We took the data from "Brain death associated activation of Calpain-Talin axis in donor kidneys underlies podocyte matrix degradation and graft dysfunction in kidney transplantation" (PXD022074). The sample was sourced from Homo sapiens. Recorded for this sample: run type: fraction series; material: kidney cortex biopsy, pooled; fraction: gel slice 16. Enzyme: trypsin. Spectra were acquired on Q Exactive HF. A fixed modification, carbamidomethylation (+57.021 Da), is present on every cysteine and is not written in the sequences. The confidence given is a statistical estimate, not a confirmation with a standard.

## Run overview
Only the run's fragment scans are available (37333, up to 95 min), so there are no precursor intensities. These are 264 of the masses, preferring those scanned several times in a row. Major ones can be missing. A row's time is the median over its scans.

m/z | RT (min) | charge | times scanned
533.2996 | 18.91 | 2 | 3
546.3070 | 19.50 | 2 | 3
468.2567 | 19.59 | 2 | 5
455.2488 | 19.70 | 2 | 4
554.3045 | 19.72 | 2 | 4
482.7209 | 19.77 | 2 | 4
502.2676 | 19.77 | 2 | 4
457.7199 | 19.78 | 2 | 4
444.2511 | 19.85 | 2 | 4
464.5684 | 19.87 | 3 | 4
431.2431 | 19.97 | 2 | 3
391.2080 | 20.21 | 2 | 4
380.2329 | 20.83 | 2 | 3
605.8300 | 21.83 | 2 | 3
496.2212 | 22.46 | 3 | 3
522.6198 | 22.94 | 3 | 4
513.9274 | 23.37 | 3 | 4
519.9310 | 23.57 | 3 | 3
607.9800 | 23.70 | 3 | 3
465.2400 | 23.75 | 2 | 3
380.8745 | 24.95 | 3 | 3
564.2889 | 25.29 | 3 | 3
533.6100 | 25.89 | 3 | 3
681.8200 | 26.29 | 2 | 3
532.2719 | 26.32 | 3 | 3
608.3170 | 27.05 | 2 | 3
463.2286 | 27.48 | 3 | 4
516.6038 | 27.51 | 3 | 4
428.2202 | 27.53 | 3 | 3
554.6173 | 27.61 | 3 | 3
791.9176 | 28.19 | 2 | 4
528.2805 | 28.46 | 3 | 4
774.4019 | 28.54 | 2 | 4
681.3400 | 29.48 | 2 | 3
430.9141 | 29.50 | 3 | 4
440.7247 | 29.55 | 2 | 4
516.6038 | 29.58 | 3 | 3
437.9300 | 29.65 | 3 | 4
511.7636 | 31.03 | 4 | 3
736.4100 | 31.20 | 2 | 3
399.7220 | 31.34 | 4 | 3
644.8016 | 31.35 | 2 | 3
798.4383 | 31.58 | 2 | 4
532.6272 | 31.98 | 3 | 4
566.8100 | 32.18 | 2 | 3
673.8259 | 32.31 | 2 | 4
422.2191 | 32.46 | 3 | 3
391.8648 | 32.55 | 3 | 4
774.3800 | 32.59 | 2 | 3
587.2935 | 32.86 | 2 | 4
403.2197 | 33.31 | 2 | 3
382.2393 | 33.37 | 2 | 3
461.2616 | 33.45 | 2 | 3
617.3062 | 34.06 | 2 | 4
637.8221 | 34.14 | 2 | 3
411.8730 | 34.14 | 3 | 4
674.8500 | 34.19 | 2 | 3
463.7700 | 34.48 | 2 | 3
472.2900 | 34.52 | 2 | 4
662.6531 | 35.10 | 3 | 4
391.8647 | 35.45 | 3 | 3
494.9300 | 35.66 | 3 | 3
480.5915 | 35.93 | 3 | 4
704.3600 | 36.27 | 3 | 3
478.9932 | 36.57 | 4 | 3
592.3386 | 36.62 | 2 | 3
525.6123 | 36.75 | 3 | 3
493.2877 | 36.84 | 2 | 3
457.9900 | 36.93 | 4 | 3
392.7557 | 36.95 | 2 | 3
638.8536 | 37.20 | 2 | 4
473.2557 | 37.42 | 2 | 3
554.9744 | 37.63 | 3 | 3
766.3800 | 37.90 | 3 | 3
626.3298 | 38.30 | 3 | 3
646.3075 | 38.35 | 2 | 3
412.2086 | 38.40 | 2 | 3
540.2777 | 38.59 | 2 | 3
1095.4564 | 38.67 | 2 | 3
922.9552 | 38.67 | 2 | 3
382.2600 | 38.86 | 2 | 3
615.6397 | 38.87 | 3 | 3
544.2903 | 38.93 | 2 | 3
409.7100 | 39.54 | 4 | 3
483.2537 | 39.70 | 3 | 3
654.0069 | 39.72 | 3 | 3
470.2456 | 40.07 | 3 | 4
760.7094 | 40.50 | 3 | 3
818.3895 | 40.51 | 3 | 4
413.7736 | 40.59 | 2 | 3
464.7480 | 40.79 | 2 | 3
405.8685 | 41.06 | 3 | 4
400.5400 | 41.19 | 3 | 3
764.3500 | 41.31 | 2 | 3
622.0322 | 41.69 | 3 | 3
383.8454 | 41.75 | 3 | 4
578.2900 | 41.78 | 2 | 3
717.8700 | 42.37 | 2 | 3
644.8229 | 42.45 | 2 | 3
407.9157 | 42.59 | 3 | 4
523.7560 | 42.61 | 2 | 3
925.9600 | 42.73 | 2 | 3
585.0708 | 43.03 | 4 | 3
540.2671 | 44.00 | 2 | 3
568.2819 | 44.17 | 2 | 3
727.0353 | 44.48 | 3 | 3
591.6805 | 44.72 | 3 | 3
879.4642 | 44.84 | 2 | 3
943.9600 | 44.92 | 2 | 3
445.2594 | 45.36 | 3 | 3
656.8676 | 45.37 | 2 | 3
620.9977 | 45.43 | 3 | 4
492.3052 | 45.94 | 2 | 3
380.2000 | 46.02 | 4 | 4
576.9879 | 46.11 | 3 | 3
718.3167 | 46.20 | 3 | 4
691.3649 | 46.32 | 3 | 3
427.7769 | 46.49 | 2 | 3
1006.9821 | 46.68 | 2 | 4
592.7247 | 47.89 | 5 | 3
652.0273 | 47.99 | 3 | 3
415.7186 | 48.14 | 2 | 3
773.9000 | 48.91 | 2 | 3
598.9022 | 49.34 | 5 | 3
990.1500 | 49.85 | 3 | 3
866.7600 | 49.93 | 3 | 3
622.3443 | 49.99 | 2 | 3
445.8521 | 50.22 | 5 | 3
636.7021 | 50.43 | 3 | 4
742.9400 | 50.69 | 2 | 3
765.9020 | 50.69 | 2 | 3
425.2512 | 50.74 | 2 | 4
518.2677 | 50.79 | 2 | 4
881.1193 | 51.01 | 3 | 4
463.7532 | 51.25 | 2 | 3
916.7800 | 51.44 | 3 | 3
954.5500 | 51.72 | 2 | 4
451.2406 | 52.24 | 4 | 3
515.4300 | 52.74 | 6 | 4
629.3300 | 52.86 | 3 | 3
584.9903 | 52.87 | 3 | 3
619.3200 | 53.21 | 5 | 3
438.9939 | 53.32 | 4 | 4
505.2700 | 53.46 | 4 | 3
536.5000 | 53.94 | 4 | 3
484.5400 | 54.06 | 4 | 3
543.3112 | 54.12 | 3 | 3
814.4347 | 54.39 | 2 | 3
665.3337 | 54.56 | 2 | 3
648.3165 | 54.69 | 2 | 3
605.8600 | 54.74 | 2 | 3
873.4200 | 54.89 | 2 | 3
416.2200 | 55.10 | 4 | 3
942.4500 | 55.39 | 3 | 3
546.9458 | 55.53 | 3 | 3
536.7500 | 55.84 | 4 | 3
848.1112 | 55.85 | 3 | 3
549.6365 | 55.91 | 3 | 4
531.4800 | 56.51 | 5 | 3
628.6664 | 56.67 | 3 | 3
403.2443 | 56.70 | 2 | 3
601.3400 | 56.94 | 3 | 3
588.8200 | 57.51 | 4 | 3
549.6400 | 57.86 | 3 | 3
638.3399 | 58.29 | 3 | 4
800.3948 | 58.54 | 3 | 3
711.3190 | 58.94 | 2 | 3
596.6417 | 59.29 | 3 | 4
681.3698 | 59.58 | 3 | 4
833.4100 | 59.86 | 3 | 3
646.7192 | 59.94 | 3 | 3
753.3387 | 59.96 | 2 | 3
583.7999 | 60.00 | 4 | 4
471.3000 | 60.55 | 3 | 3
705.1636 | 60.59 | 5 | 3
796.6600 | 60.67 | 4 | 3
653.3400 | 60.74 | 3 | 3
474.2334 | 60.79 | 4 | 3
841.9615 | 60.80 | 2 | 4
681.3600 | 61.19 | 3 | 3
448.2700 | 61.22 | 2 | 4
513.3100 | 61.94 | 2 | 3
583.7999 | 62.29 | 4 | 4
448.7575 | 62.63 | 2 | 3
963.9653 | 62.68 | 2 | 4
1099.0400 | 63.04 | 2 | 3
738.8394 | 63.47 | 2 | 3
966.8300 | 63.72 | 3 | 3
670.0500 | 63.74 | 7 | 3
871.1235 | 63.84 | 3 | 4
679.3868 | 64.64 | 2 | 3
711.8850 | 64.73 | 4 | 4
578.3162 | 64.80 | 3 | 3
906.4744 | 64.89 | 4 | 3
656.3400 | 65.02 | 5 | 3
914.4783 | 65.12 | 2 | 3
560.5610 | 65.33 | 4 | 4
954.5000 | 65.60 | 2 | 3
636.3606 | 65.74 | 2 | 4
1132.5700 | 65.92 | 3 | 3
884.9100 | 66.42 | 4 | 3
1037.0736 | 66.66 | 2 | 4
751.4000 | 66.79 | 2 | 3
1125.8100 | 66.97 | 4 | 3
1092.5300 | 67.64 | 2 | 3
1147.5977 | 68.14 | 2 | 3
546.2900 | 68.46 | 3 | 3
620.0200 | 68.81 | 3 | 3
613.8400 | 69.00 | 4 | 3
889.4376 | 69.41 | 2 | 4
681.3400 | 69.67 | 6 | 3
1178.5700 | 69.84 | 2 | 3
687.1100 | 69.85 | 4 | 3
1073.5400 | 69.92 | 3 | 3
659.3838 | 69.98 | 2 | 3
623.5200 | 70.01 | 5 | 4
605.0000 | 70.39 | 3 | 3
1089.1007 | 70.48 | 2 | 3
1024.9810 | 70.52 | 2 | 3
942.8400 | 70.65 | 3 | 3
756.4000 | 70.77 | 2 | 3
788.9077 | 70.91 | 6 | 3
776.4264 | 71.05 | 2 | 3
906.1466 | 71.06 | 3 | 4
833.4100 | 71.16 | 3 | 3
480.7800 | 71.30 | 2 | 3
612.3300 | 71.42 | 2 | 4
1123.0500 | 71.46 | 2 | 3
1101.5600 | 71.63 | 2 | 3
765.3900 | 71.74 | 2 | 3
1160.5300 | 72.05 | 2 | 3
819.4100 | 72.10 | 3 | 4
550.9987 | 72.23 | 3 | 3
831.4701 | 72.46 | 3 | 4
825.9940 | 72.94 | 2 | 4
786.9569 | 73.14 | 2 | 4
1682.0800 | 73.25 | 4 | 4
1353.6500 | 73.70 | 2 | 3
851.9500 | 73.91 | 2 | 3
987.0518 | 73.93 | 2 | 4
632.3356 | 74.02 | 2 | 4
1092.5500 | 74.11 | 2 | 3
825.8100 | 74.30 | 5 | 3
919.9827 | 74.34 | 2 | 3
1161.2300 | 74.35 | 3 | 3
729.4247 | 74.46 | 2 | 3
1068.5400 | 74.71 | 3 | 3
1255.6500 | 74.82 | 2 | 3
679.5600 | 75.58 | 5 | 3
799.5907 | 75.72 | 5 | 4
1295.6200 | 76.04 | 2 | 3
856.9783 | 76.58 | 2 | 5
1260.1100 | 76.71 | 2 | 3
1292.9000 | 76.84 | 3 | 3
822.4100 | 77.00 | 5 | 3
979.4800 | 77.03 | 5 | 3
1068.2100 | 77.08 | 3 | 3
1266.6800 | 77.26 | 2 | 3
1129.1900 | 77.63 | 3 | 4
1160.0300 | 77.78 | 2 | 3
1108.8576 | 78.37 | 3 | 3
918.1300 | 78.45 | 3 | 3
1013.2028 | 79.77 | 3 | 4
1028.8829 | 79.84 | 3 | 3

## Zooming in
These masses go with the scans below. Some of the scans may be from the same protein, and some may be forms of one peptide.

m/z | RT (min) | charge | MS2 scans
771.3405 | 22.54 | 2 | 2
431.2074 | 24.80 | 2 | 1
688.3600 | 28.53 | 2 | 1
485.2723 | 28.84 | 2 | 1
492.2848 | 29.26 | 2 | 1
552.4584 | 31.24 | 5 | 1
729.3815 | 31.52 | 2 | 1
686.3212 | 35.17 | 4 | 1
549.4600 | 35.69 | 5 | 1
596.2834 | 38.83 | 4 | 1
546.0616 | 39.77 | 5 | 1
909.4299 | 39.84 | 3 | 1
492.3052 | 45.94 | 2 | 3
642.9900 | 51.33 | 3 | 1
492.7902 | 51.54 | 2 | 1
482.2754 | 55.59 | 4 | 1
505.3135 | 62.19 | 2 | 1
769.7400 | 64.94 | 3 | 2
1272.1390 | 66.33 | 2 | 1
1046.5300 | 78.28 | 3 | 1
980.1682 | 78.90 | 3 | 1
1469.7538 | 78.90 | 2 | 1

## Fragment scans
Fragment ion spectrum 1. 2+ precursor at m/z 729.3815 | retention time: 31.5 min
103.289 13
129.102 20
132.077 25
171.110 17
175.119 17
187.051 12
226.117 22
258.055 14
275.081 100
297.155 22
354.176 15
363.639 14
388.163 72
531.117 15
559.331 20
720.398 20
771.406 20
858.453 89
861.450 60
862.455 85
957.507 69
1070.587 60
Fragment matches: [(175.12, "y1 +R"), (559.33, "y6"), (771.41, "y8 +PD"), (858.45, "y9 +S"), (957.51, "y10 +V"), (1070.59, "y11 +I"), (275.08, "b2 +NC"), (388.16, "b3 +I"), (258.06, "b2-17")]
Best hit: NCIIVSPDAGGAKR
Posterior probability: 99%

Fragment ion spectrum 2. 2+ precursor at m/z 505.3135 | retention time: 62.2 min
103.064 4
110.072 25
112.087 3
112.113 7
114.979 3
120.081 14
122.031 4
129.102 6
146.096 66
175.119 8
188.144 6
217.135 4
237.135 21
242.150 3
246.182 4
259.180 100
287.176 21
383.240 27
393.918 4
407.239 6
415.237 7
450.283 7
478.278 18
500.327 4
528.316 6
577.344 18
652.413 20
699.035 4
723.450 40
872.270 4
Fragment matches: [(246.18, "y2 +VK"), (383.24, "y3 +H"), (652.41, "y6 +GLV"), (723.45, "y7 +A"), (287.18, "b2 +[+26.0157]-LF"), (415.24, "b4 +AG"), (528.32, "b5 +L"), (129.10, "y1-18"), (112.11, "a1"), (259.18, "a2"), (237.14, "internal VH"), (242.15, "internal AGL"), (407.24, "internal GLVH"), (110.07, "H immonium"), (120.08, "F immonium")]
Best hit: [+26.0157]-LFAGLVHVK
Posterior probability: 85%

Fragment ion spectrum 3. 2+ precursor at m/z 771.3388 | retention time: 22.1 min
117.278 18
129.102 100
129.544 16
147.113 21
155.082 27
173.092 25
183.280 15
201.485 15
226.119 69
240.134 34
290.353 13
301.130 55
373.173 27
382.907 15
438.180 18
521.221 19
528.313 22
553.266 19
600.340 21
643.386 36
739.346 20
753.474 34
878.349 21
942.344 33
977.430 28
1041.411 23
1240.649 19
Fragment matches: [(147.11, "y1 +K"), (438.18, "y3 +CM"), (942.34, "y7"), (1041.41, "y8 +V"), (521.22, "y8^2"), (173.09, "b2 +AT"), (373.17, "b4 +AE"), (600.34, "b6 +KV"), (129.10, "y1-18"), (878.35, "y7-64"), (155.08, "b2-18"), (226.12, "b3-18"), (739.35, "prec-64^2")]
Best hit: ATAEKVNQDM[+15.9949]CMK
Posterior probability: 85%
Lower-ranked matches: ATAEKVNQDMCM[+15.9949]K (confidence 15%)
Positional isomers that this scan does not fully resolve.

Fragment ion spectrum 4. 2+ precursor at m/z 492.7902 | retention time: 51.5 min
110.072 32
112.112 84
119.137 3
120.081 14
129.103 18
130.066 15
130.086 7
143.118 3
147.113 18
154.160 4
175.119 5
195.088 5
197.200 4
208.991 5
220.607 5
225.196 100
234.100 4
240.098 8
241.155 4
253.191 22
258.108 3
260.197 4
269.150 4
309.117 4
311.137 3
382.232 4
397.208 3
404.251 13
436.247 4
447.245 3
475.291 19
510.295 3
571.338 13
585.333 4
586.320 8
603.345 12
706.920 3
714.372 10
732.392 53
Fragment matches: [(147.11, "y1 +K"), (260.20, "y2 +L"), (404.25, "y4 +GS"), (475.29, "y5 +A"), (603.35, "y6 +Q"), (732.39, "y7 +E"), (253.19, "b2 +[+26.0157]-LL"), (382.23, "b3 +E"), (510.30, "b4 +Q"), (129.10, "y1-18"), (130.09, "y1-17"), (585.33, "y6-18"), (586.32, "y6-17"), (714.37, "y7-18"), (112.11, "a1"), (225.20, "a2"), (240.10, "internal EQ-18"), (258.11, "internal EQ")]
Best hit: [+26.0157]-LLEQAGSLK
Posterior probability: 80%

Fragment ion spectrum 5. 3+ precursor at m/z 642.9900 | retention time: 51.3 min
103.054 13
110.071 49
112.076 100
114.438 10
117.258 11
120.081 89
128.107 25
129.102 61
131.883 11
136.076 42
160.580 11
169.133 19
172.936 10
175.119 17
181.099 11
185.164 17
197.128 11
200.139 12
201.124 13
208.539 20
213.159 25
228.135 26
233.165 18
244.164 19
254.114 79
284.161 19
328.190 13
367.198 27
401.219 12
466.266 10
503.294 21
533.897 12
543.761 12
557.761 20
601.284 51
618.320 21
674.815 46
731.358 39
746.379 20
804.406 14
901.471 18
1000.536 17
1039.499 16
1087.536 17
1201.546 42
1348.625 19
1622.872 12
Fragment matches: [(175.12, "y1 +R"), (503.29, "y4 +LSQ"), (618.32, "y5 +D"), (746.38, "y6 +Q"), (557.76, "y10^2"), (1201.55, "y11 +S"), (601.28, "y11^2"), (1348.63, "y12 +F"), (674.82, "y12^2"), (731.36, "y13^2 +L"), (254.11, "b2 +[+42.0106]-PN"), (367.20, "b3 +I"), (466.27, "b4 +V"), (1039.50, "y9-18"), (112.08, "a1"), (185.16, "internal IV-28"), (200.14, "internal NI-28"), (201.12, "internal LS"), (213.16, "internal IV"), (228.14, "internal NI"), (110.07, "H immonium"), (120.08, "F immonium")]
Best hit: [+42.0106]-PNIVLFSGSSHQDLSQR
Posterior probability: 90%

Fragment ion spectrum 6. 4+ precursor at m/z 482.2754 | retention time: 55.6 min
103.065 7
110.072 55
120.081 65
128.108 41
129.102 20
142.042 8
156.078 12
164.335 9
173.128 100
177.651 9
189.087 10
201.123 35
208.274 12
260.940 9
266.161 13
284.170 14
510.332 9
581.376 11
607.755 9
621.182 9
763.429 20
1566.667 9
Fragment matches: [(284.17, "y2 +HK"), (510.33, "y4 +LI"), (581.38, "y5 +A"), (763.43, "y13^2"), (201.12, "b2 +VT"), (129.10, "y1-18"), (266.16, "y2-18"), (173.13, "a2"), (189.09, "internal TS"), (110.07, "H immonium"), (120.08, "F immonium")]
Best hit: VTSIADRLNVEFALIHK
Posterior probability: 90%

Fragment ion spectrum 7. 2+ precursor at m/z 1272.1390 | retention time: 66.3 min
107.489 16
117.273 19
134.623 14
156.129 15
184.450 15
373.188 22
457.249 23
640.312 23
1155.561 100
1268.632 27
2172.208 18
Fragment matches: [(457.25, "y4"), (1155.56, "y10"), (1268.63, "y11 +L"), (373.19, "b3 +QML"), (640.31, "b6-17")]
Best hit: QMLVNAFTEQILPHFSTEGPQR
Posterior probability: 60%

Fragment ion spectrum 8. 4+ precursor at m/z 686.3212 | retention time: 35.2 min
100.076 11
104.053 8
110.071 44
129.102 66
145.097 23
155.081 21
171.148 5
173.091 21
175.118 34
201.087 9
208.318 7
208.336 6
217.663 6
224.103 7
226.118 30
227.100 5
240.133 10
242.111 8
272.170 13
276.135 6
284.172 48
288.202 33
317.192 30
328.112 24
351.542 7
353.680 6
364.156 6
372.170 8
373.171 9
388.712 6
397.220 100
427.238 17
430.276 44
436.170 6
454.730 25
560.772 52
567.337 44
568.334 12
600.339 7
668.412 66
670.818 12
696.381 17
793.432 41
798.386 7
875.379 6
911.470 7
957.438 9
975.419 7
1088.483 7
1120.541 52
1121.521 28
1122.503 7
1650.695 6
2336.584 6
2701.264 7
Compared with scan 3, this peptide measures about 1200.59 Da heavier. Shared peaks include that scan's b2, b4 and b6. Shifted by that mass, divided by the ion's charge: scan 3's y8^2 to 1121.52 (y19^2 here).
Fragment matches: [(175.12, "y1 +R"), (317.19, "y3 +AA"), (430.28, "y4 +L"), (567.34, "y5 +H"), (284.17, "y5^2"), (696.38, "y6 +E"), (793.43, "y7 +P"), (397.22, "y7^2"), (454.73, "y8^2 +D"), (1120.54, "y10 +PD"), (560.77, "y10^2"), (1121.52, "y19^2"), (173.09, "b2 +AT"), (373.17, "b4 +AE"), (600.34, "b6 +KV"), (975.42, "b17^2"), (1088.48, "b19^2 +PE"), (388.71, "y7-17^2"), (155.08, "b2-18"), (226.12, "b3-18"), (145.10, "a2"), (201.09, "internal AE"), (328.11, "internal PDD"), (104.05, "M immonium"), (110.07, "H immonium")]
Best hit: ATAEKVNQDM[+15.9949]CMKVPDDPEHLAAR
Posterior probability: 50%
Lower-ranked matches: ATAEKVNQDMCM[+15.9949]KVPDDPEHLAAR (confidence 45%)
Positional isomers that this scan does not fully resolve.

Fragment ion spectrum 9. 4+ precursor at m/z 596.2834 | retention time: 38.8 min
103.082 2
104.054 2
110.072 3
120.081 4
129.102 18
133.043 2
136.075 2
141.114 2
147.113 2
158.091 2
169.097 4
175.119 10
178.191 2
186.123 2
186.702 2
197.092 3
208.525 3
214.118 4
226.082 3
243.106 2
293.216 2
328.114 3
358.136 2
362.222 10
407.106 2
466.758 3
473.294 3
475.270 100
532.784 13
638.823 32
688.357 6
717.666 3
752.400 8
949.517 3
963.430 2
Fragment matches: [(175.12, "y1 +R"), (473.29, "y4 +AAR"), (362.22, "y6^2 +HL"), (475.27, "y8^2 +PE"), (532.78, "y9^2 +D"), (638.82, "y11^2 +PD"), (688.36, "y12^2 +V"), (752.40, "y13^2 +K"), (214.12, "b2 +VN"), (158.09, "y1-17"), (466.76, "y8-17^2"), (197.09, "b2-17"), (186.12, "a2"), (328.11, "internal PDD"), (358.14, "internal NQD"), (407.11, "internal DMC"), (104.05, "M immonium"), (110.07, "H immonium"), (133.04, "C(cam) immonium")]
Best hit: VNQDMCMKVPDDPEHLAARR
Posterior probability: 90%

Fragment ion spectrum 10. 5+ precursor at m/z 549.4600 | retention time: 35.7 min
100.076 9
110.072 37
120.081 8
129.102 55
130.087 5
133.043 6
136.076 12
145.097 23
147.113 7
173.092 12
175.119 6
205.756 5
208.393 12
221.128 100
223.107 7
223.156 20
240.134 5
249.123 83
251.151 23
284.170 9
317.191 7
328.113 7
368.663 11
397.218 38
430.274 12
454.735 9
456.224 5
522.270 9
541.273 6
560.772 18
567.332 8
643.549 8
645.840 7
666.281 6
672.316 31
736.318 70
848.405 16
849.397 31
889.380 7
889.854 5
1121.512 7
Fragment matches: [(175.12, "y1 +R"), (317.19, "y3 +AA"), (430.27, "y4 +L"), (567.33, "y5 +H"), (284.17, "y5^2"), (397.22, "y7^2 +PE"), (454.74, "y8^2 +D"), (560.77, "y10^2 +PD"), (1121.51, "y19^2"), (173.09, "b2 +AT"), (145.10, "a2"), (328.11, "internal PDD"), (110.07, "H immonium"), (133.04, "C(cam) immonium")]
Best hit: ATAEKVNQDMCM[+15.9949]KVPDDPEHLAAR isolated at M+1
Posterior probability: 45%
Lower-ranked matches: ATAEKVNQDM[+15.9949]CMKVPDDPEHLAAR isolated at M+1 (confidence 40%)
Positional isomers that this scan does not fully resolve.

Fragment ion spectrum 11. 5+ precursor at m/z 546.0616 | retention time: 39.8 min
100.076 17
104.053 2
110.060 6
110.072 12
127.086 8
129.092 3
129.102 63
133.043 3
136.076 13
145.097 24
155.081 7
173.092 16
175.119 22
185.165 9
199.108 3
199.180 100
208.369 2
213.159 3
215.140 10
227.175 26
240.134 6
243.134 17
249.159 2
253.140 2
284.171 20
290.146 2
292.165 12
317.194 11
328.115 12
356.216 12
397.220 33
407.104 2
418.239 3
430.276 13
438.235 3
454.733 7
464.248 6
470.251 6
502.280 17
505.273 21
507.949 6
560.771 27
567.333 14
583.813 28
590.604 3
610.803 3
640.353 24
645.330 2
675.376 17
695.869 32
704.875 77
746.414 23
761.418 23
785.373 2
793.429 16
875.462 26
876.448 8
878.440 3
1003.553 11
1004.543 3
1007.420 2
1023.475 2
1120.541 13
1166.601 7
Fragment matches: [(175.12, "y1 +R"), (317.19, "y3 +AA"), (430.28, "y4 +L"), (567.33, "y5 +H"), (284.17, "y5^2"), (793.43, "y7 +PE"), (397.22, "y7^2"), (454.73, "y8^2 +D"), (1023.48, "y9 +D"), (1120.54, "y10 +P"), (560.77, "y10^2"), (590.60, "y15^3"), (785.37, "y20^3"), (173.09, "b2 +AT"), (155.08, "b2-18"), (145.10, "a2"), (328.12, "internal PDD"), (407.10, "internal DMC"), (104.05, "M immonium"), (110.07, "H immonium"), (133.04, "C(cam) immonium")]
Best hit: ATAEKVNQDMCMKVPDDPEHLAAR
Posterior probability: 90%
Probably mixed in: LIELYKEAGISKDR [z=3] - b2 227.18, y2 290.15, b3 356.22, y3 418.24, y4 505.27, y6 675.38, y7 746.41, y8 875.46, y9 1003.55

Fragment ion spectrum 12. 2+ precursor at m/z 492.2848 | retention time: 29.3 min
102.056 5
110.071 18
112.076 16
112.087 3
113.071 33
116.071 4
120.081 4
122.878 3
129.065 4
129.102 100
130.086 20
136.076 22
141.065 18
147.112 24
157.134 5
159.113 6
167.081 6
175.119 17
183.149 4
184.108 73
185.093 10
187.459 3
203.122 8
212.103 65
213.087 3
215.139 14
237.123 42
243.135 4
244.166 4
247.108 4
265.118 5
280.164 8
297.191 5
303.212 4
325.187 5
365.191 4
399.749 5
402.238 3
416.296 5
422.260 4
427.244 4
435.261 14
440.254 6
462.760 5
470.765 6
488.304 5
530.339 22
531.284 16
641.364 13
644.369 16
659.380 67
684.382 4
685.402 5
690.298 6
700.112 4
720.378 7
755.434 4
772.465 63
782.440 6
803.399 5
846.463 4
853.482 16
Fragment matches: [(147.11, "y1 +K"), (303.21, "y2 +R"), (416.30, "y3 +I"), (530.34, "y4 +N"), (659.38, "y5 +E"), (772.47, "y6 +L"), (422.26, "y7^2 +A"), (141.07, "b1 +[+26.0157]-N"), (212.10, "b2 +A"), (325.19, "b3 +L"), (129.10, "y1-18"), (130.09, "y1-17"), (641.36, "y5-18"), (755.43, "y6-17"), (113.07, "a1"), (184.11, "a2"), (297.19, "a3"), (215.14, "internal LE-28"), (243.14, "internal LE"), (102.06, "E immonium"), (112.09, "R-17 immonium")]
Best hit: [+26.0157]-NALENIRK
Posterior probability: 85%

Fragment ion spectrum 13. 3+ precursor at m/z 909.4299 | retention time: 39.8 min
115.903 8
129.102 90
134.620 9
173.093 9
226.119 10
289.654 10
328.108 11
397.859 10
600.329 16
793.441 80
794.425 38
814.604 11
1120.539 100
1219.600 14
Same neutral mass as scan 11, at another charge and at about the same time. Shared peaks include scan 11's b2, y7 and y10.
Fragment matches: [(793.44, "y7"), (1120.54, "y10 +PDD"), (1219.60, "y11 +V"), (173.09, "b2 +AT"), (600.33, "b6"), (226.12, "b3-18")]
Best hit: ATAEKVNQDMCMKVPDDPEHLAAR
Posterior probability: 60%

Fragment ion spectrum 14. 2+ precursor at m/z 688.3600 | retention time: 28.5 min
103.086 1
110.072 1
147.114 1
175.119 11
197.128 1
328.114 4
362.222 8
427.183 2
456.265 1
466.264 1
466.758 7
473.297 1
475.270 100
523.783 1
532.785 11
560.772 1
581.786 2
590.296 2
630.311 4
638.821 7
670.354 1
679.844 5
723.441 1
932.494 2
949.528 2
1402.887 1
Compared with scan 9, the neutral mass is about 1006.40 Da lighter. The peaks in common include scan 9's y1, y4, y6^2, y8^2, y9^2 and y11^2.
Fragment matches: [(175.12, "y1 +R"), (473.30, "y4 +AAR"), (723.44, "y6 +HL"), (362.22, "y6^2"), (949.53, "y8 +PE"), (475.27, "y8^2"), (532.79, "y9^2 +D"), (590.30, "y10^2 +D"), (638.82, "y11^2 +P"), (197.13, "b2 +VP"), (427.18, "b4 +DD"), (456.27, "y4-17"), (932.49, "y8-17"), (466.26, "y8-18^2"), (466.76, "y8-17^2"), (523.78, "y9-18^2"), (581.79, "y10-17^2"), (630.31, "y11-17^2"), (679.84, "prec-17^2"), (328.11, "internal PDD"), (110.07, "H immonium")]
Best hit: VPDDPEHLAARR
Posterior probability: 99%

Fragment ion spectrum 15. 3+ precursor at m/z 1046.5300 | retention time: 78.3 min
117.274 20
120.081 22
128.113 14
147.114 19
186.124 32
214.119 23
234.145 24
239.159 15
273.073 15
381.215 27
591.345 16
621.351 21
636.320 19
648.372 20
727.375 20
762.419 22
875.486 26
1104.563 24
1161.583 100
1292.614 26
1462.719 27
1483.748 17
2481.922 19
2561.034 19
Fragment matches: [(147.11, "y1 +K"), (234.15, "y2 +S"), (381.22, "y3 +F"), (591.35, "y5 +PL"), (648.37, "y6 +G"), (762.42, "y7 +N"), (875.49, "y8 +I"), (1104.56, "y11 +GGD"), (1161.58, "y12 +G"), (1292.61, "y13 +M"), (1462.72, "y15 +GL"), (214.12, "b2 +NV"), (186.12, "a2"), (120.08, "F immonium")]
Best hit: NVNCLALDGRWVLYGLMGGGDINGPLFSK isolated at M+1
Posterior probability: 80%
Lower-ranked matches: NVN[+0.9840]CLALDGRWVLYGLMGGGDINGPLFSK (confidence 10%)
The 1 Da shift has two readings: isotope or deamidation.

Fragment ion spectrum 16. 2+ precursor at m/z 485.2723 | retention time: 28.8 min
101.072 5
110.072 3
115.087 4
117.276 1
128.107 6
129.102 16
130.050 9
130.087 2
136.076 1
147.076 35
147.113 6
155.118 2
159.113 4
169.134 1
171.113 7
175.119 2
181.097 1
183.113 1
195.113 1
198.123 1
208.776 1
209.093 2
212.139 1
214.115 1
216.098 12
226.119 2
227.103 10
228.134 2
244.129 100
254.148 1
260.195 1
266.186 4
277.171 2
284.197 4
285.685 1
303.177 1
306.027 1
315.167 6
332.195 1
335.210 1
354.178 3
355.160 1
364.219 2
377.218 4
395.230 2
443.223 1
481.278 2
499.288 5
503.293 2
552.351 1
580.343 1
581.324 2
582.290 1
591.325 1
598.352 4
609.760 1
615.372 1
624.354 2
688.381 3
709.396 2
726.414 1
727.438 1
Fragment matches: [(147.08, "y1 +Q"), (244.13, "y2 +P"), (284.20, "b2 +[+42.0106]-LK"), (499.29, "b4 +SQ"), (598.35, "b5 +V"), (726.41, "b6 +Q"), (130.05, "y1-17"), (226.12, "y2-18"), (227.10, "y2-17"), (354.18, "y3-18"), (355.16, "y3-17"), (582.29, "y5-17"), (266.19, "b2-18"), (481.28, "b4-18"), (580.34, "b5-18"), (581.32, "b5-17"), (128.11, "a1"), (216.10, "internal SQ"), (228.13, "internal QV"), (315.17, "internal SQV"), (443.22, "internal SQVQ"), (101.07, "Q immonium")]
Best hit: [+42.0106]-LKSQVQPQ
Posterior probability: 90%

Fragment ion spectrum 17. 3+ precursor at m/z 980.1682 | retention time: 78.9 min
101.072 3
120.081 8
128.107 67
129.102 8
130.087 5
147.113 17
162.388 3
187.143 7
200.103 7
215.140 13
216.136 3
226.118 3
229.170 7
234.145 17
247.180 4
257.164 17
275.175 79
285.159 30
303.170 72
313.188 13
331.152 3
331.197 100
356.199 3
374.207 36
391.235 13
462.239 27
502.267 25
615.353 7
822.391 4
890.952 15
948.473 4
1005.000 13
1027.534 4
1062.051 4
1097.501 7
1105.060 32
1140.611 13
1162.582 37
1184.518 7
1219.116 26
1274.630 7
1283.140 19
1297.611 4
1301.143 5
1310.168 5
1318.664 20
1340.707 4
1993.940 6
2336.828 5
Fragment matches: [(147.11, "y1 +K"), (234.15, "y2 +S"), (331.20, "y3 +P"), (462.24, "y4 +M"), (822.39, "y7 +SCL"), (1097.50, "y10 +SST"), (1184.52, "y11 +S"), (1297.61, "y12 +L"), (890.95, "y16^2"), (948.47, "y17^2 +D"), (1005.00, "y18^2 +I"), (1105.06, "y20^2 +SI"), (1162.58, "y21^2 +D"), (1219.12, "y22^2 +L"), (1283.14, "y23^2 +Q"), (1318.66, "y24^2 +A"), (303.17, "b2 +[+42.0106]-IF"), (374.21, "b3 +A"), (502.27, "b4 +Q"), (615.35, "b5 +L"), (129.10, "y1-18"), (130.09, "y1-17"), (216.14, "y2-18"), (313.19, "y3-18"), (1274.63, "y23-17^2"), (1310.17, "y24-17^2"), (285.16, "b2-18"), (356.20, "b3-18"), (1140.61, "b10-18"), (128.11, "a1"), (275.18, "a2"), (200.10, "internal AQ"), (101.07, "Q immonium"), (120.08, "F immonium")]
Best hit: [+42.0106]-IFAQLDSIIDDRVILSSSTSCLMPSK
Posterior probability: 85%

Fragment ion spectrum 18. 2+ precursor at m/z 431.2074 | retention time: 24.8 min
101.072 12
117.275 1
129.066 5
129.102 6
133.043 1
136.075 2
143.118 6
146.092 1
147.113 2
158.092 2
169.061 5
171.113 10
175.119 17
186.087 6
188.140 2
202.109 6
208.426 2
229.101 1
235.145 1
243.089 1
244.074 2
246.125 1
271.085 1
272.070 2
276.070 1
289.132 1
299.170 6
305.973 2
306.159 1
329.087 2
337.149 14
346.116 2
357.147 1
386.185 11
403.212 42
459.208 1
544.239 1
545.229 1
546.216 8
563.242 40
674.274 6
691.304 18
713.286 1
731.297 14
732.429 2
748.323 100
Fragment matches: [(175.12, "y1 +R"), (306.16, "y2 +M"), (403.21, "y3 +P"), (563.24, "y4 +C"), (691.30, "y5 +Q"), (748.32, "y6 +G"), (171.11, "b2 +IG"), (299.17, "b3 +Q"), (158.09, "y1-17"), (289.13, "y2-17"), (386.19, "y3-17"), (545.23, "y4-18"), (546.22, "y4-17"), (674.27, "y5-17"), (731.30, "y6-17"), (143.12, "a2"), (186.09, "internal GQ"), (229.10, "internal PM"), (346.12, "internal GQC"), (101.07, "Q immonium"), (133.04, "C(cam) immonium")]
Best hit: IGQCPMR
Posterior probability: 99%

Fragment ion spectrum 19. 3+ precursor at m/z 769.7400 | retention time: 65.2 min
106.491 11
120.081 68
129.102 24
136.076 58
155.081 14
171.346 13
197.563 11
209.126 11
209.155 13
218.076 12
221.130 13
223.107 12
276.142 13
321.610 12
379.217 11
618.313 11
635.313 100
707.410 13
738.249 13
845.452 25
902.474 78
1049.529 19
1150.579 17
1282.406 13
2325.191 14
Fragment matches: [(635.31, "y5"), (845.45, "y7 +PI"), (902.47, "y8 +G"), (1049.53, "y9 +F"), (1150.58, "y10 +T"), (223.11, "a2"), (155.08, "internal GP"), (120.08, "F immonium"), (136.08, "Y immonium")]
Best hit: YSEGIKHVLQTFGPIPEFSR isolated at M+2
Posterior probability: 90%

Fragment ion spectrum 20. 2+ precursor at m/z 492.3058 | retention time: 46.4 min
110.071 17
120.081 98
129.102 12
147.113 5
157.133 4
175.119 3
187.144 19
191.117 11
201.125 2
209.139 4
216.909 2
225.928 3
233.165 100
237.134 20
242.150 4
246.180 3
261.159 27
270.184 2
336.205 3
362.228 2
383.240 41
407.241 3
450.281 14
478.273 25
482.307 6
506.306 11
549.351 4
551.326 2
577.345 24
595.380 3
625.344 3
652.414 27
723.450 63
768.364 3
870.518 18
Relative to scan 2, this peptide measures about 26.02 Da lighter. Shared peaks include that scan's y2, y3, y6 and y7. Shifted by that mass: that scan's b2 to 261.16.
Fragment matches: [(147.11, "y1 +K"), (246.18, "y2 +V"), (383.24, "y3 +H"), (482.31, "y4 +V"), (652.41, "y6 +GL"), (723.45, "y7 +A"), (362.23, "y7^2"), (870.52, "y8 +F"), (261.16, "b2 +LF"), (129.10, "y1-18"), (233.17, "a2"), (209.14, "internal VH-28"), (237.13, "internal VH"), (242.15, "internal AGL"), (336.21, "internal VHV"), (407.24, "internal GLVH"), (110.07, "H immonium"), (120.08, "F immonium")]
Best hit: LFAGLVHVK
Posterior probability: 99%

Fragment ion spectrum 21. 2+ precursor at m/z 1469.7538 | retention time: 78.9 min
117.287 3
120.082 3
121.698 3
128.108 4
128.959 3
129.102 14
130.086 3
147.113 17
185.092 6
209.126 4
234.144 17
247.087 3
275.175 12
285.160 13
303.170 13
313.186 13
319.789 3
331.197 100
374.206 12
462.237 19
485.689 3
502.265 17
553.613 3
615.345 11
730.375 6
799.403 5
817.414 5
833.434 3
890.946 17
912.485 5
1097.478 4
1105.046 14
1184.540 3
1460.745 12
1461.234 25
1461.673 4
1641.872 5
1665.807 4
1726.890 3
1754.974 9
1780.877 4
The same neutral mass as scan 17, at another charge and at about the same time. Shared peaks include scan 17's y1, y2, y3, y4, y10, y11, y16^2 and y20^2.
Fragment matches: [(147.11, "y1 +K"), (234.14, "y2 +S"), (331.20, "y3 +P"), (462.24, "y4 +M"), (1097.48, "y10"), (1184.54, "y11 +S"), (833.43, "y15^2"), (1780.88, "y16 +D"), (890.95, "y16^2"), (1105.05, "y20^2"), (303.17, "b2 +[+42.0106]-IF"), (374.21, "b3 +A"), (502.27, "b4 +Q"), (615.35, "b5 +L"), (730.38, "b6 +D"), (817.41, "b7 +S"), (1641.87, "b14"), (1754.97, "b15 +L"), (129.10, "y1-18"), (130.09, "y1-17"), (313.19, "y3-18"), (285.16, "b2-18"), (799.40, "b7-18"), (912.49, "b8-18"), (128.11, "a1"), (275.18, "a2"), (1460.75, "prec-18^2"), (1461.23, "prec-17^2"), (185.09, "internal PS"), (120.08, "F immonium")]
Best hit: [+42.0106]-IFAQLDSIIDDRVILSSSTSCLMPSK
Posterior probability: 90%

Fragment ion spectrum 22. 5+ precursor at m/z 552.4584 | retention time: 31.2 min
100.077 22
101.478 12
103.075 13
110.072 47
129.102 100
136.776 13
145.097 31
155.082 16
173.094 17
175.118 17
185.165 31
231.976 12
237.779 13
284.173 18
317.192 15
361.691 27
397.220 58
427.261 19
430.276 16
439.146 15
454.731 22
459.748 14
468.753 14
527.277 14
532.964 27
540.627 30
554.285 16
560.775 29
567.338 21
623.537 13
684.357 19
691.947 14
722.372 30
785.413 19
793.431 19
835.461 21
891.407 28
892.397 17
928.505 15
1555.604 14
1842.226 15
Compared with scan 11, this peptide measures about 31.98 Da heavier. Shared peaks include that scan's y3, y4, y5, y5^2, y7, y7^2, y8^2 and y10^2.
Fragment matches: [(175.12, "y1 +R"), (317.19, "y3 +AA"), (430.28, "y4 +L"), (567.34, "y5 +H"), (284.17, "y5^2"), (793.43, "y7 +PE"), (397.22, "y7^2"), (454.73, "y8^2 +D"), (560.78, "y10^2 +PD"), (173.09, "b2 +AT"), (892.40, "y15-18^2"), (155.08, "b2-18"), (145.10, "a2"), (110.07, "H immonium")]
Best hit: ATAEKVNQDM[+15.9949]CM[+15.9949]KVPDDPEHLAAR
Posterior probability: 90%

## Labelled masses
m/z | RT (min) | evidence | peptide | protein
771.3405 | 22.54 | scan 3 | ATAEKVNQDM[+15.9949]CMK (site uncertain) | CRYL1
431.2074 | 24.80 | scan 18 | IGQCPMR | CRYL1
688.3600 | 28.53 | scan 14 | VPDDPEHLAARR | CRYL1
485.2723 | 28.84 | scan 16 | [+42.0106]-LKSQVQPQ | CRYL1
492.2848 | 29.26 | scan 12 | [+26.0157]-NALENIRK | CRYL1
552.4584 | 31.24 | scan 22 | ATAEKVNQDM[+15.9949]CM[+15.9949]KVPDDPEHLAAR | CRYL1
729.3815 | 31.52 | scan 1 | NCIIVSPDAGGAKR | PRPS2 (or a close relative)
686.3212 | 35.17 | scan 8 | ATAEKVNQDM[+15.9949]CMKVPDDPEHLAAR (site uncertain) | CRYL1
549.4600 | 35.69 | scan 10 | ATAEKVNQDMCM[+15.9949]KVPDDPEHLAAR isolated at M+1 (site uncertain) | CRYL1
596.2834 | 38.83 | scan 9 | VNQDMCMKVPDDPEHLAARR | CRYL1
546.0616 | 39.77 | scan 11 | ATAEKVNQDMCMKVPDDPEHLAAR | CRYL1
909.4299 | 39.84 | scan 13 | ATAEKVNQDMCMKVPDDPEHLAAR (uncertain) | CRYL1, if the peptide is right
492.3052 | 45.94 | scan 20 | LFAGLVHVK | CRYL1
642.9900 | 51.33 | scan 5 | [+42.0106]-PNIVLFSGSSHQDLSQR | PRPS2
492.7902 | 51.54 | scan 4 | [+26.0157]-LLEQAGSLK (uncertain) | CRYL1, if the peptide is right
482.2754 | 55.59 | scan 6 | VTSIADRLNVEFALIHK | PRPS2
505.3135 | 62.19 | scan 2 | [+26.0157]-LFAGLVHVK | CRYL1
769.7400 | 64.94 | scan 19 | YSEGIKHVLQTFGPIPEFSR isolated at M+2 | CRYL1
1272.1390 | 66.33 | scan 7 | QMLVNAFTEQILPHFSTEGPQR (uncertain) | TP53I3, if the peptide is right
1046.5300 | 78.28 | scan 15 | NVNCLALDGRWVLYGLMGGGDINGPLFSK isolated at M+1 (uncertain) | TP53I3
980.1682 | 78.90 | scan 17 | [+42.0106]-IFAQLDSIIDDRVILSSSTSCLMPSK | CRYL1
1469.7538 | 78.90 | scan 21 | [+42.0106]-IFAQLDSIIDDRVILSSSTSCLMPSK | CRYL1

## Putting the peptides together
- Scans 1, 5 and 6: 3 peptides of Ribose-phosphate pyrophosphokinase 2 (PRPS2, P11908). These scans cover residues 2-18 and 164-194 of its 318 residues. 1 of the peptides could also come from a close relative.
- Scans 2, 3, 8, 9, 10, 11, 12, 14, 16, 17, 18, 19, 20, 21 and 22: 10 peptides of Lambda-crystallin homolog (CRYL1, Q9Y2S2). These scans cover residues 44-51, 105-139, 179-185, 255-299 and 312-319 of its 319 residues. Scans 4 and 13 may belong here too.